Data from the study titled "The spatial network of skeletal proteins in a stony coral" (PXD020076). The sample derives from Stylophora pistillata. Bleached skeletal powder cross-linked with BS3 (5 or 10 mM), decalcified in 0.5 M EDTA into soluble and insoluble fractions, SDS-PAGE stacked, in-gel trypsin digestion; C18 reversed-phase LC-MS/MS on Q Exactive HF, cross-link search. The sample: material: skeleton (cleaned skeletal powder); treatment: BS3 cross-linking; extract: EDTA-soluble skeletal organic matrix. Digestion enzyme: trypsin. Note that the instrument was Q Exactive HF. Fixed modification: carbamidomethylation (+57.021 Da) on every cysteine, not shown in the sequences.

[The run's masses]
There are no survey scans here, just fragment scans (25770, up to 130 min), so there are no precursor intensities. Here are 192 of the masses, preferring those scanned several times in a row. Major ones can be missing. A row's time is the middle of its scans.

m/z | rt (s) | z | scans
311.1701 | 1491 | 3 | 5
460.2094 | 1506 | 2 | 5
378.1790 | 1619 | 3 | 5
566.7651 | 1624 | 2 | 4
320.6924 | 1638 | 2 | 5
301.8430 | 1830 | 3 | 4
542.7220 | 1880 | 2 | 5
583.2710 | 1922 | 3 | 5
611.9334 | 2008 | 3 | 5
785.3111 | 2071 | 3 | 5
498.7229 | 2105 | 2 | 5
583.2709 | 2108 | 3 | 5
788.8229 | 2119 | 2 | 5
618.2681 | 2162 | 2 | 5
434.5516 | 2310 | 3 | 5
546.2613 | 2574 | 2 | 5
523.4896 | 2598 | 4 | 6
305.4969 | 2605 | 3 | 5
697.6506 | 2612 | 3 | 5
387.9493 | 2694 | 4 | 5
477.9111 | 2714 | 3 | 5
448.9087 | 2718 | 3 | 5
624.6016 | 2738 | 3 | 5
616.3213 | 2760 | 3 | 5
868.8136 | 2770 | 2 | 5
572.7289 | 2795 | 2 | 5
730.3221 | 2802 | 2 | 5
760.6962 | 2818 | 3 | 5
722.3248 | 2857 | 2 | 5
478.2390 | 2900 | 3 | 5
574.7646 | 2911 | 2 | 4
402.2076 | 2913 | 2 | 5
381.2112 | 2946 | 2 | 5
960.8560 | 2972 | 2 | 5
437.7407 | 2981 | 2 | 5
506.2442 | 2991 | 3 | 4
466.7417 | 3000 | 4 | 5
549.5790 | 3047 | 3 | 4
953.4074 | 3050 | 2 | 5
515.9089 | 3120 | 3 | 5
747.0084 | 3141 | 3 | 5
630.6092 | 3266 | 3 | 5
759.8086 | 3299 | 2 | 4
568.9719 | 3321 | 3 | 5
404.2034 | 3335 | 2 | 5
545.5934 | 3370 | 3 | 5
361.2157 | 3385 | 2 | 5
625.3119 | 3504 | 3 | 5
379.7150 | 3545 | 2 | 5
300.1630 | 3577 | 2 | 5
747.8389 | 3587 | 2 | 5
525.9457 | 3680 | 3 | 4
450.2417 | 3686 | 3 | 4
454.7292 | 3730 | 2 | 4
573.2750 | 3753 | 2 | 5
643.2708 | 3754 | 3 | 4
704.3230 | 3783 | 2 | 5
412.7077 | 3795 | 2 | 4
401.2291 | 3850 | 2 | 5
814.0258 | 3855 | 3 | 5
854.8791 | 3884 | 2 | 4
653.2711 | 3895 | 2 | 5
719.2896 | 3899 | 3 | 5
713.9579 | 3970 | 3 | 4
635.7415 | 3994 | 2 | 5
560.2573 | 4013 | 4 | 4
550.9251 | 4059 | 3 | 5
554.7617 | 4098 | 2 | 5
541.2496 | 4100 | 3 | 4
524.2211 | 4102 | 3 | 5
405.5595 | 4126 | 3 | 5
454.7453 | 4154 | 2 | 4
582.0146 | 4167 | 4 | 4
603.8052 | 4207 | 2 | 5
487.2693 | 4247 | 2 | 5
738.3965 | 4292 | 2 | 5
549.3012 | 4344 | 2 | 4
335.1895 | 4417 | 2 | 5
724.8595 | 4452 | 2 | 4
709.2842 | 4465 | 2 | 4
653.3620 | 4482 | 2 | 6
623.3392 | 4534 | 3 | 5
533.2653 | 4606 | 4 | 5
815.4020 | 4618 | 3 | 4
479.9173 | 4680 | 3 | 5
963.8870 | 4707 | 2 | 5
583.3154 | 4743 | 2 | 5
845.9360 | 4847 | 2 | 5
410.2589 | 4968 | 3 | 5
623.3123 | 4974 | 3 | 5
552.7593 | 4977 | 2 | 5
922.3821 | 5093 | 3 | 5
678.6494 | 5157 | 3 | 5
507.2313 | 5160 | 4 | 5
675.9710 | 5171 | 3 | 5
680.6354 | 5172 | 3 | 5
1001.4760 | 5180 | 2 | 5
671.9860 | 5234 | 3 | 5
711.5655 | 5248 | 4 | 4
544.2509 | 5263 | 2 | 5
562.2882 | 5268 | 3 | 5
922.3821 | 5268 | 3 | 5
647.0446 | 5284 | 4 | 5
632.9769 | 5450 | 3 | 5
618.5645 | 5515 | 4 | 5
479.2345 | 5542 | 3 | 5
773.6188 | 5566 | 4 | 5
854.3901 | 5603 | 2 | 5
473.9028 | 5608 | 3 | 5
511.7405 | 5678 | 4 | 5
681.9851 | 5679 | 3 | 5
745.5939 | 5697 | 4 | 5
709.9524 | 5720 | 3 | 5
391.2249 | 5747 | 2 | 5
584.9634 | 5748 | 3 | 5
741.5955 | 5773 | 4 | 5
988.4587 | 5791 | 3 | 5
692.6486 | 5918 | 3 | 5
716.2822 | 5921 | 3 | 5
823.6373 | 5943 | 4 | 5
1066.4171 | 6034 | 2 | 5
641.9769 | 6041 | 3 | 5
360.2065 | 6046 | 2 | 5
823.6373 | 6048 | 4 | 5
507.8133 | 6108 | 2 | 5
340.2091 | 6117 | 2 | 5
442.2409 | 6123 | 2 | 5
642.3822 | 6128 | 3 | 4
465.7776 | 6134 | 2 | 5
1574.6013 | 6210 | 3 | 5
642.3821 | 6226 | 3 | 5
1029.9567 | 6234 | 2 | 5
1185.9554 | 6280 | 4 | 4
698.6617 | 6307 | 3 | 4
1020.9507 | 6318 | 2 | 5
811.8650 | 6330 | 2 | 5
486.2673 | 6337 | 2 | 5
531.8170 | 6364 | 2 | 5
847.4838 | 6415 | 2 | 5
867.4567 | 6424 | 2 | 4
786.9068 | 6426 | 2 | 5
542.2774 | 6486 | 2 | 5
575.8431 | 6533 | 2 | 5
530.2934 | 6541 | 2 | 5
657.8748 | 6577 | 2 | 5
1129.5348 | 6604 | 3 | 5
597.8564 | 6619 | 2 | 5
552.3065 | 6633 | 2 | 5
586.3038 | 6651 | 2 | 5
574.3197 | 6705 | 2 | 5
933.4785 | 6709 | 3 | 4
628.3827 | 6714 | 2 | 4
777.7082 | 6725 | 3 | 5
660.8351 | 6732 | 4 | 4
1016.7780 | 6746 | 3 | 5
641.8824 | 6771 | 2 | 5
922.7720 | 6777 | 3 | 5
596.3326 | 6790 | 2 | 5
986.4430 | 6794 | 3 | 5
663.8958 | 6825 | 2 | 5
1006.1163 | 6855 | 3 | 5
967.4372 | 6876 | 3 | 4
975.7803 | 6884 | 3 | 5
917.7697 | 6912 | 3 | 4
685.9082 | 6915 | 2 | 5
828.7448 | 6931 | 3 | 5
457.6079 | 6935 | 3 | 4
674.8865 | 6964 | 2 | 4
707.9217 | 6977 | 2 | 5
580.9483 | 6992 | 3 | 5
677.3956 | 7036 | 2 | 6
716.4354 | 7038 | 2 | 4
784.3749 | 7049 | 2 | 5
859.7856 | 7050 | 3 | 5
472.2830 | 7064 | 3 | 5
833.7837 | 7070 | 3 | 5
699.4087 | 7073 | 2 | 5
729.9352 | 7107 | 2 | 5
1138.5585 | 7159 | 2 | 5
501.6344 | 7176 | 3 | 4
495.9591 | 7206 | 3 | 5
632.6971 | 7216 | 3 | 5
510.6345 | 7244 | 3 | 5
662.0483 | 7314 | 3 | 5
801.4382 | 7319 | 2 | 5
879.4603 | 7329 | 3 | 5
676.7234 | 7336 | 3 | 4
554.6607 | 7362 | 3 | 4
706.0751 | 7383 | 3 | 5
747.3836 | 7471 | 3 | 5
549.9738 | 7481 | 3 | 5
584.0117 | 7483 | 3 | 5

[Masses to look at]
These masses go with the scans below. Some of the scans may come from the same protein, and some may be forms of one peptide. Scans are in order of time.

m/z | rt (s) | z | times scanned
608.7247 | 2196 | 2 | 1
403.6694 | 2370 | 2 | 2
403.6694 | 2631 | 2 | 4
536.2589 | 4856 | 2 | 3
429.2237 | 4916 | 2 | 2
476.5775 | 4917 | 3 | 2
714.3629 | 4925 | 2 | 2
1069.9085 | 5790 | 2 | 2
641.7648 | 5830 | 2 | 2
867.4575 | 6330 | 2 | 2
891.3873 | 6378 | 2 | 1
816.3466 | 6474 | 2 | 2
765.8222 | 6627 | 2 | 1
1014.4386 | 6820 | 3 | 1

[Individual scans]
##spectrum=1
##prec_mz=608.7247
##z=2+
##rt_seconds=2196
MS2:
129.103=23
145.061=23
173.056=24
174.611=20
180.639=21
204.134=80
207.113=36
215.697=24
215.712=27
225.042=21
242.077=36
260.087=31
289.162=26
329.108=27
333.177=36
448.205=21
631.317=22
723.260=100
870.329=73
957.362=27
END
Top hit: DGSSFDCDEGK (confidence 99%)
Peak annotations: 204.13 [y2 +GK], 333.18 [y3 +E], 448.21 [y4 +D], 723.26 [y6 +DC], 870.33 [y7 +F], 957.36 [y8 +S], 173.06 [b2 +DG], 260.09 [b3 +S], 129.10 [y1-H2O], 242.08 [b3-H2O], 329.11 [b4-H2O], 145.06 [a2]

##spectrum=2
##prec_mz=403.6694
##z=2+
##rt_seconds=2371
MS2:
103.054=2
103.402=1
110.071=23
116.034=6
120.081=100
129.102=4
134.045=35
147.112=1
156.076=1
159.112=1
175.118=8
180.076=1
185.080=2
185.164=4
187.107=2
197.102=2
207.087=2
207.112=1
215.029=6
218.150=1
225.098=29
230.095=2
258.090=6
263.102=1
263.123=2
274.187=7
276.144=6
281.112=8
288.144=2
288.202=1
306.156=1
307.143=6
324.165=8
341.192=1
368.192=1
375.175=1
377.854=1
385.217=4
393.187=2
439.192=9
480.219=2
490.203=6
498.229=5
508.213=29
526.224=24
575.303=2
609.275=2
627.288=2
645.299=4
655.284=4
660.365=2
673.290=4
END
Top hit: HSVDSFD (confidence 95%)
Peak annotations: 134.05 [y1 +D], 281.11 [y2 +F], 225.10 [b2 +HS], 324.17 [b3 +V], 439.19 [b4 +D], 526.22 [b5 +S], 673.29 [b6 +F], 116.03 [y1-H2O], 263.10 [y2-H2O], 207.09 [b2-H2O], 306.16 [b3-H2O], 508.21 [b5-H2O], 655.28 [b6-H2O], 197.10 [a2], 498.23 [a5], 645.30 [a6], 159.11 [int. SV-CO], 187.11 [int. SV], 110.07 [H immonium], 120.08 [F immonium]

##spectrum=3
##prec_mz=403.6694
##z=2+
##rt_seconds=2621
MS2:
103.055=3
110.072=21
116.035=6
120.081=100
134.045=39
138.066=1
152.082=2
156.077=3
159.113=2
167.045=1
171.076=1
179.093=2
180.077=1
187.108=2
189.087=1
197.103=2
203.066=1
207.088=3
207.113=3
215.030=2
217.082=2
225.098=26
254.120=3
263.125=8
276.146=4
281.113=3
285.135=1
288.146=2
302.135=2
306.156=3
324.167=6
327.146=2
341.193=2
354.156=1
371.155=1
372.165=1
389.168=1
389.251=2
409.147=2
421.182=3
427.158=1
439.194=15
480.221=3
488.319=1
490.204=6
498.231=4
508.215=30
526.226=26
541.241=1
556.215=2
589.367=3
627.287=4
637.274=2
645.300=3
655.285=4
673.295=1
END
Same precursor as scan 2, but 4 min later. The peaks in common include scan 2's b2, b3, b4, b5, b6, y1 and y2.
Top hit: HSVDSFD (confidence 95%)
Peak annotations: 134.05 [y1 +D], 281.11 [y2 +F], 225.10 [b2 +HS], 324.17 [b3 +V], 439.19 [b4 +D], 526.23 [b5 +S], 673.30 [b6 +F], 116.04 [y1-H2O], 207.09 [b2-H2O], 306.16 [b3-H2O], 421.18 [b4-H2O], 508.22 [b5-H2O], 655.29 [b6-H2O], 197.10 [a2], 498.23 [a5], 645.30 [a6], 159.11 [int. SV-CO], 187.11 [int. SV], 203.07 [int. DS], 302.14 [int. SVD], 389.17 [int. SVDS], 110.07 [H immonium], 120.08 [F immonium]

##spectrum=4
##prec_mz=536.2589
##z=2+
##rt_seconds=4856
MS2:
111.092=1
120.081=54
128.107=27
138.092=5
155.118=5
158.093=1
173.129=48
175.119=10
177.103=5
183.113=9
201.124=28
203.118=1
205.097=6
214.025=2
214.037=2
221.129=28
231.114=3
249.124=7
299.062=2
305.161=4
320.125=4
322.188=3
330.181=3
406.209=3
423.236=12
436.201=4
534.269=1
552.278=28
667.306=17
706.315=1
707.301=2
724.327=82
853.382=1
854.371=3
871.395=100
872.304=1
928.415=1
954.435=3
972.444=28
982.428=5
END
Top hit: VTFGN(+0.98)ETFR (confidence 99%)
Peak annotations: 175.12 [y1 +R], 322.19 [y2 +F], 423.24 [y3 +T], 552.28 [y4 +E], 667.31 [y5 +N(+0.98)], 724.33 [y6 +G], 871.40 [y7 +F], 436.20 [y7^2+], 972.44 [y8 +T], 201.12 [b2 +VT], 158.09 [y1-NH3], 305.16 [y2-NH3], 406.21 [y3-NH3], 534.27 [y4-H2O], 706.32 [y6-H2O], 707.30 [y6-NH3], 853.38 [y7-H2O], 854.37 [y7-NH3], 954.44 [y8-H2O], 183.11 [b2-H2O], 330.18 [b3-H2O], 173.13 [a2], 177.10 [int. FG-CO], 205.10 [int. FG], 221.13 [int. TF-CO], 231.11 [int. TF-H2O], 249.12 [int. TF], 320.13 [int. FGN(+0.98)], 120.08 [F immonium]

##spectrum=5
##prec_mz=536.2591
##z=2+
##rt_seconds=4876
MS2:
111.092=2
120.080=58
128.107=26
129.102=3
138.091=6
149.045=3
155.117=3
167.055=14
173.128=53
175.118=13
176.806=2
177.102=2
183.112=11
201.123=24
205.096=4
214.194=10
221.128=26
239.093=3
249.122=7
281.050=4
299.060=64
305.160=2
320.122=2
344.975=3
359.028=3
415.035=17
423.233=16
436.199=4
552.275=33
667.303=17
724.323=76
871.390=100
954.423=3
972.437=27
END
Same precursor as scan 4 and at about the same time. Shared peaks include that scan's y1, y3, y4, y5, y6, y7, y7^2+ and y8.
Top hit: VTFGN(+0.98)ETFR (confidence 99%)
Peak annotations: 175.12 [y1 +R], 423.23 [y3 +TF], 552.28 [y4 +E], 667.30 [y5 +N(+0.98)], 724.32 [y6 +G], 871.39 [y7 +F], 436.20 [y7^2+], 972.44 [y8 +T], 201.12 [b2 +VT], 305.16 [y2-NH3], 954.42 [y8-H2O], 183.11 [b2-H2O], 173.13 [a2], 177.10 [int. FG-CO], 205.10 [int. FG], 221.13 [int. TF-CO], 249.12 [int. TF], 320.12 [int. FGN(+0.98)], 120.08 [F immonium]

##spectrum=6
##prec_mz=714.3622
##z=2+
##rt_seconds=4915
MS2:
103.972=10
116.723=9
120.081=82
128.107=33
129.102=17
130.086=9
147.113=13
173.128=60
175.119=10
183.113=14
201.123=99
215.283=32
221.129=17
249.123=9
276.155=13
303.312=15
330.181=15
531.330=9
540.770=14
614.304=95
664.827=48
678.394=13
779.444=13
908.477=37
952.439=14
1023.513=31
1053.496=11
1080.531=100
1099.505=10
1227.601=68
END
Relative to scan 5, this peptide measures about 356.21 Da heavier. The peaks in common include that scan's b2. Moved by the same mass: that scan's y1 to 531.33 (y4 here), y3 to 779.44 (y6 here), y4 to 908.48 (y7 here), y5 to 1023.51 (y8 here), y6 to 1080.53 (y9 here).
Top hit: VTFGN(+0.98)ETFRVEK (confidence 99%)
Peak annotations: 147.11 [y1 +K], 276.16 [y2 +E], 531.33 [y4 +RV], 678.39 [y5 +F], 779.44 [y6 +T], 908.48 [y7 +E], 1023.51 [y8 +N(+0.98)], 1080.53 [y9 +G], 540.77 [y9^2+], 1227.60 [y10 +F], 614.30 [y10^2+], 664.83 [y11^2+ +T], 201.12 [b2 +VT], 1053.50 [b9], 129.10 [y1-H2O], 130.09 [y1-NH3], 183.11 [b2-H2O], 330.18 [b3-H2O], 173.13 [a2], 221.13 [int. TF-CO], 249.12 [int. TF], 120.08 [F immonium]

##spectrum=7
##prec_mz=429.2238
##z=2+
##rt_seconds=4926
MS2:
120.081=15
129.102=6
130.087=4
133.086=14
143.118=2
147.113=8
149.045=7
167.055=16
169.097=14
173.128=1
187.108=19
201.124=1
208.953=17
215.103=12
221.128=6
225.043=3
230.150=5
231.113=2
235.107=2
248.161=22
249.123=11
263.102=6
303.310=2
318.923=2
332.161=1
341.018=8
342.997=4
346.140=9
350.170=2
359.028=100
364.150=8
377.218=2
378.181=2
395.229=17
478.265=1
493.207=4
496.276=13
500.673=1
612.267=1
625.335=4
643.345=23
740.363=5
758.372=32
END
Top hit: VDFTFTK (confidence 99%)
Peak annotations: 147.11 [y1 +K], 248.16 [y2 +T], 395.23 [y3 +F], 496.28 [y4 +T], 643.35 [y5 +F], 758.37 [y6 +D], 215.10 [b2 +VD], 129.10 [y1-H2O], 130.09 [y1-NH3], 230.15 [y2-H2O], 377.22 [y3-H2O], 478.27 [y4-H2O], 625.34 [y5-H2O], 740.36 [y6-H2O], 187.11 [a2], 221.13 [int. FT-CO], 231.11 [int. FT-H2O], 235.11 [int. DF-CO], 249.12 [int. FT], 263.10 [int. DF], 332.16 [int. TFT-H2O], 346.14 [int. DFT-H2O], 350.17 [int. TFT], 364.15 [int. DFT], 120.08 [F immonium]

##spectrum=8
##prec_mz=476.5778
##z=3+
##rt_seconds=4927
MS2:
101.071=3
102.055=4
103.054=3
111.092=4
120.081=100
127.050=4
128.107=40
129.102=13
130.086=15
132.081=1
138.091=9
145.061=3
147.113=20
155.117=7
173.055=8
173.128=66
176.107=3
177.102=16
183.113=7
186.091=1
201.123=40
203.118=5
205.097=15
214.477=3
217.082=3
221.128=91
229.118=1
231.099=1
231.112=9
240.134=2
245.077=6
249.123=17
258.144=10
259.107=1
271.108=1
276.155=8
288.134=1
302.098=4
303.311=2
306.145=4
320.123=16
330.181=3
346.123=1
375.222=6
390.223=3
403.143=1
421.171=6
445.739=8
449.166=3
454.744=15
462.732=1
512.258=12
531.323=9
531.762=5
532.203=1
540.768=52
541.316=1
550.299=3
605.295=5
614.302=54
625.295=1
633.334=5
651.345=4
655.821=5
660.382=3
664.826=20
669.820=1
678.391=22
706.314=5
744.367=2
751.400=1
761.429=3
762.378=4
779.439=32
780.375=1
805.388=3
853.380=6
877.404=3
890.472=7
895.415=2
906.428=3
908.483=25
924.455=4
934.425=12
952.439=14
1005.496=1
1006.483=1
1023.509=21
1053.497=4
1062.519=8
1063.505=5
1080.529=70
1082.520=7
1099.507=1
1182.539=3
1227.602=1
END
The same neutral mass as scan 6, at another charge and at about the same time. Recurring here: scan 6's y6, y7, y8, y9, y9^2+, y10, y10^2+ and y11^2+.
Top hit: VTFGN(+0.98)ETFRVEK (confidence 99%)
Peak annotations: 147.11 [y1 +K], 276.16 [y2 +E], 375.22 [y3 +V], 531.32 [y4 +R], 678.39 [y5 +F], 779.44 [y6 +T], 390.22 [y6^2+], 908.48 [y7 +E], 454.74 [y7^2+], 1023.51 [y8 +N(+0.98)], 512.26 [y8^2+], 1080.53 [y9 +G], 540.77 [y9^2+], 1227.60 [y10 +F], 614.30 [y10^2+], 664.83 [y11^2+ +T], 201.12 [b2 +VT], 1053.50 [b9], 129.10 [y1-H2O], 130.09 [y1-NH3], 258.14 [y2-H2O], 660.38 [y5-H2O], 761.43 [y6-H2O], 890.47 [y7-H2O], 445.74 [y7-H2O^2+], 1005.50 [y8-H2O], 1006.48 [y8-NH3], 1062.52 [y9-H2O], 1063.51 [y9-NH3], 531.76 [y9-H2O^2+], 605.30 [y10-H2O^2+], 655.82 [y11-H2O^2+], 183.11 [b2-H2O], 330.18 [b3-H2O], 173.13 [a2], 145.06 [int. GN(+0.98)-CO], 173.06 [int. GN(+0.98)], 177.10 [int. FG-CO], 205.10 [int. FG], 217.08 [int. N(+0.98)E-CO], 221.13 [int. TF-CO], 229.12 [int. VE], 231.10 [int. ET], 231.11 [int. TF-H2O], 245.08 [int. N(+0.98)E], 249.12 [int. TF], 288.13 [int. TFG-H2O], 302.10 [int. GN(+0.98)E], 306.15 [int. TFG], 320.12 [int. FGN(+0.98)], 346.12 [int. N(+0.98)ET], 403.14 [int. GN(+0.98)ET], 421.17 [int. TFGN(+0.98)], 449.17 [int. FGN(+0.98)E], 102.06 [E immonium], 120.08 [F immonium]

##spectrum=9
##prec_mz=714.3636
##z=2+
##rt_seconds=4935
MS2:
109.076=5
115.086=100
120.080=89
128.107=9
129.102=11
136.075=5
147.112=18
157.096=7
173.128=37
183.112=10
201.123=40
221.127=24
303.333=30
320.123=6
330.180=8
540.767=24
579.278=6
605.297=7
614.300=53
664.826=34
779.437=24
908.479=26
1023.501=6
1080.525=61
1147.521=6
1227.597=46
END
Same neutral mass as scan 8, at another charge and at about the same time. Recurring here: that scan's y6, y7, y8, y9, y9^2+, y10, y10^2+ and y11^2+.
Top hit: VTFGN(+0.98)ETFRVEK (confidence 99%)
Peak annotations: 147.11 [y1 +K], 779.44 [y6], 908.48 [y7 +E], 1023.50 [y8 +N(+0.98)], 1080.53 [y9 +G], 540.77 [y9^2+], 1227.60 [y10 +F], 614.30 [y10^2+], 664.83 [y11^2+ +T], 201.12 [b2 +VT], 129.10 [y1-H2O], 605.30 [y10-H2O^2+], 183.11 [b2-H2O], 330.18 [b3-H2O], 173.13 [a2], 320.12 [int. FGN(+0.98)], 120.08 [F immonium]

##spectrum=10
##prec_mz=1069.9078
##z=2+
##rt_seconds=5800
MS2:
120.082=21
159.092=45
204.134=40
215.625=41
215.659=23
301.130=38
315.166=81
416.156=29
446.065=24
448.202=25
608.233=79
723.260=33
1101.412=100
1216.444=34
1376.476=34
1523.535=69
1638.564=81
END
Compared with scan 1, the neutral mass is about 922.37 Da heavier. The peaks in common include that scan's y2, y4 and y6.
Top hit: ISNWDFCDGSSFDCDEGK (confidence 99%)
Peak annotations: 204.13 [y2 +GK], 448.20 [y4 +DE], 608.23 [y5 +C], 723.26 [y6 +D], 1101.41 [y10], 1216.44 [y11 +D], 1376.48 [y12 +C], 1523.54 [y13 +F], 1638.56 [y14 +D], 315.17 [b3 +ISN], 301.13 [int. NW], 416.16 [int. NWD], 120.08 [F immonium], 159.09 [W immonium]

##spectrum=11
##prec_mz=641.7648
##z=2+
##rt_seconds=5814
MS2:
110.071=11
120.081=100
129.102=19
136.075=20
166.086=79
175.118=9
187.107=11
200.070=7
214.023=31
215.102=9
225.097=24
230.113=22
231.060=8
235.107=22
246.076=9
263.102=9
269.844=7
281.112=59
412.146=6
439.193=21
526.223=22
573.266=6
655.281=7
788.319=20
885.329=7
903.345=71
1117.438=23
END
Against scan 2, the neutral mass is about 476.19 Da heavier. Shared peaks include that scan's b2, b4 and b5.
Top hit: HSVDSFDDVDF (confidence 99%)
Peak annotations: 166.09 [y1 +F], 281.11 [y2 +D], 225.10 [b2 +HS], 439.19 [b4 +VD], 526.22 [b5 +S], 788.32 [b7 +FD], 903.35 [b8 +D], 1117.44 [b10 +VD], 263.10 [y2-H2O], 655.28 [b6-H2O], 885.33 [b8-H2O], 187.11 [int. SV], 215.10 [int. VD], 231.06 [int. DD], 235.11 [int. SF], 110.07 [H immonium], 120.08 [F immonium]

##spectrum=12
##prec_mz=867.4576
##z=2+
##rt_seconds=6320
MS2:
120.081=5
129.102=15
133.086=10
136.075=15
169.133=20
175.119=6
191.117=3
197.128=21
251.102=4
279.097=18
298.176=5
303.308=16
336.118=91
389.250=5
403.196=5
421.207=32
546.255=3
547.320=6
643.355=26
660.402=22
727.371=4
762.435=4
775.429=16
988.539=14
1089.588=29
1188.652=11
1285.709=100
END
Top hit: YDGLPVTNVN(+0.98)LSATLR (confidence 98%)
Peak annotations: 175.12 [y1 +R], 389.25 [y3 +TL], 547.32 [y5 +SA], 660.40 [y6 +L], 775.43 [y7 +N(+0.98)], 988.54 [y9 +NV], 1089.59 [y10 +T], 1188.65 [y11 +V], 1285.71 [y12 +P], 643.36 [y12^2+], 279.10 [b2 +YD], 336.12 [b3 +G], 546.26 [b5 +LP], 251.10 [a2], 169.13 [int. PV-CO], 197.13 [int. PV], 298.18 [int. PVT], 136.08 [Y immonium]

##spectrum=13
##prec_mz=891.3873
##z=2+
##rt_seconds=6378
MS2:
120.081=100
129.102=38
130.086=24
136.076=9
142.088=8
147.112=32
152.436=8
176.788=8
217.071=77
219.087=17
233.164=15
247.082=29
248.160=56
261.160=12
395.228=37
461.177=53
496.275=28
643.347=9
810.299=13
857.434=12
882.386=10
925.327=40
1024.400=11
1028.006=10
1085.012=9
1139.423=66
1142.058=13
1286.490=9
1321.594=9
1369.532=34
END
Against scan 7, this peptide measures about 924.33 Da heavier. Shared peaks include that scan's y1, y2, y3, y4 and y5. Shifted by that mass: that scan's b2 to 1139.42 (b10 here).
Top hit: HSVDSFDDVDFTFTK + a sodium ion in place of a proton (+21.982 Da) (site open) (confidence 90%)
Peak annotations: 147.11 [y1 +K], 248.16 [y2 +T], 395.23 [y3 +F], 496.28 [y4 +T], 643.35 [y5 +F], 857.43 [y7 +VD], 1321.59 [y11], 461.18 [b4], 810.30 [b7 +SFD], 925.33 [b8 +D], 1024.40 [b9 +V], 1139.42 [b10 +D], 1286.49 [b11 +F], 129.10 [y1-H2O], 130.09 [y1-NH3], 1369.53 [b12-H2O], 882.39 [prec-H2O^2+], 120.08 [F immonium]

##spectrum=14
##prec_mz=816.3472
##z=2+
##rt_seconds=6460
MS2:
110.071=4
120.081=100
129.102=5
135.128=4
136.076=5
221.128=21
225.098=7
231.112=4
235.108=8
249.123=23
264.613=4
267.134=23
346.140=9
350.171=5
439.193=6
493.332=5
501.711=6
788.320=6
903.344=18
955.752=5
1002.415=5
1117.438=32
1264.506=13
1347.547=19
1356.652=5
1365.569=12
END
Relative to scan 11, the neutral mass is about 349.16 Da heavier. Recurring here: that scan's b2, b4, b7, b8 and b10.
Top hit: HSVDSFDDVDFTFT (confidence 99%)
Peak annotations: 267.13 [y2 +FT], 225.10 [b2 +HS], 439.19 [b4 +VD], 788.32 [b7 +SFD], 903.34 [b8 +D], 1002.42 [b9 +V], 501.71 [b9^2+], 1117.44 [b10 +D], 1264.51 [b11 +F], 1365.57 [b12 +T], 249.12 [y2-H2O], 350.17 [y3-H2O], 1347.55 [b12-H2O], 235.11 [int. SF], 110.07 [H immonium], 120.08 [F immonium]

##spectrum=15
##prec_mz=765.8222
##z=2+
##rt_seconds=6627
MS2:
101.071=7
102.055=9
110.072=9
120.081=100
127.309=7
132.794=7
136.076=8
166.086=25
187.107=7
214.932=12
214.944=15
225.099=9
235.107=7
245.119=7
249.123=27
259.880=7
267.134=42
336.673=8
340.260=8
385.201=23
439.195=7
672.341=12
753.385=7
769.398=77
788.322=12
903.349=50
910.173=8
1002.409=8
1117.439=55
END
Compared with scan 14, the neutral mass is about 101.05 Da lighter. Recurring here: scan 14's b2, b4, b7, b8, b9 and b10. Moved by the same mass: scan 14's y2 to 166.09 (y1 here).
Top hit: HSVDSFDDVDFTF (confidence 99%)
Peak annotations: 166.09 [y1 +F], 267.13 [y2 +T], 225.10 [b2 +HS], 439.20 [b4 +VD], 788.32 [b7 +SFD], 903.35 [b8 +D], 1002.41 [b9 +V], 1117.44 [b10 +D], 249.12 [y2-H2O], 187.11 [int. SV], 235.11 [int. SF], 110.07 [H immonium], 120.08 [F immonium]

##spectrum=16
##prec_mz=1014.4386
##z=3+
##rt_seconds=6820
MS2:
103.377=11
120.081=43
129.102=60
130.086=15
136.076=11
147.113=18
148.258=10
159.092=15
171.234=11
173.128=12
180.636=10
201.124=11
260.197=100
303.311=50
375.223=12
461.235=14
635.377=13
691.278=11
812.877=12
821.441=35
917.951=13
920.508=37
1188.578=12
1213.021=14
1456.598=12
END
Top hit: ISNWDFCDGSSFDCDEGKVGEFLDLK with an M+1 precursor (confidence 90%)
Peak annotations: 147.11 [y1 +K], 260.20 [y2 +L], 375.22 [y3 +D], 635.38 [y5 +FL], 821.44 [y7 +GE], 920.51 [y8 +V], 812.88 [y14^2+], 1213.02 [y21^2+], 201.12 [b2 +IS], 129.10 [y1-H2O], 130.09 [y1-NH3], 173.13 [a2], 120.08 [F immonium], 159.09 [W immonium]

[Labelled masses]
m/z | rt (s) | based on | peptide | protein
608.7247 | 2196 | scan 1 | DGSSFDCDEGK | Uncharacterized protein (A0A2B4SQ90)
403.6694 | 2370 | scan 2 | HSVDSFD | Uncharacterized protein (A0A2B4SQ90)
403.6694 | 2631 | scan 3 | HSVDSFD | Uncharacterized protein (A0A2B4SQ90)
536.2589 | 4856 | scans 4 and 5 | VTFGN(+0.98)ETFR | Uncharacterized protein (A0A2B4SQ90)
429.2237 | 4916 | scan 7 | VDFTFTK | Uncharacterized protein (A0A2B4SQ90)
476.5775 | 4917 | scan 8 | VTFGN(+0.98)ETFRVEK | Uncharacterized protein (A0A2B4SQ90)
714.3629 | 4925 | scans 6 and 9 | VTFGN(+0.98)ETFRVEK | Uncharacterized protein (A0A2B4SQ90)
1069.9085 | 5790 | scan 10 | ISNWDFCDGSSFDCDEGK | Uncharacterized protein (A0A2B4SQ90)
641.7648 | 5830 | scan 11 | HSVDSFDDVDF | Uncharacterized protein (A0A2B4SQ90)
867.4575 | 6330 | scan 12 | YDGLPVTNVN(+0.98)LSATLR | Uncharacterized protein (A0A2B4SQ90)
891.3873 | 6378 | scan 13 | HSVDSFDDVDFTFTK, carrying a sodium ion in place of a proton (+21.982 Da) at an undetermined site | Uncharacterized protein (A0A2B4SQ90)
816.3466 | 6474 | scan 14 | HSVDSFDDVDFTFT | Uncharacterized protein (A0A2B4SQ90)
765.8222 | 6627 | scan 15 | HSVDSFDDVDFTF | Uncharacterized protein (A0A2B4SQ90)
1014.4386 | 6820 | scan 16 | ISNWDFCDGSSFDCDEGKVGEFLDLK with an M+1 precursor | Uncharacterized protein (A0A2B4SQ90)

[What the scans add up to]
- Scans 1, 2, 3, 4, 5, 6, 7, 8, 9, 10, 11, 12, 13, 14, 15 and 16: 12 peptides of Uncharacterized protein (AWC38_SpisGene4534, A0A2B4SQ90). These scans cover residues 122-136, 143-158, 176-187 and 196-221 of its 363 residues.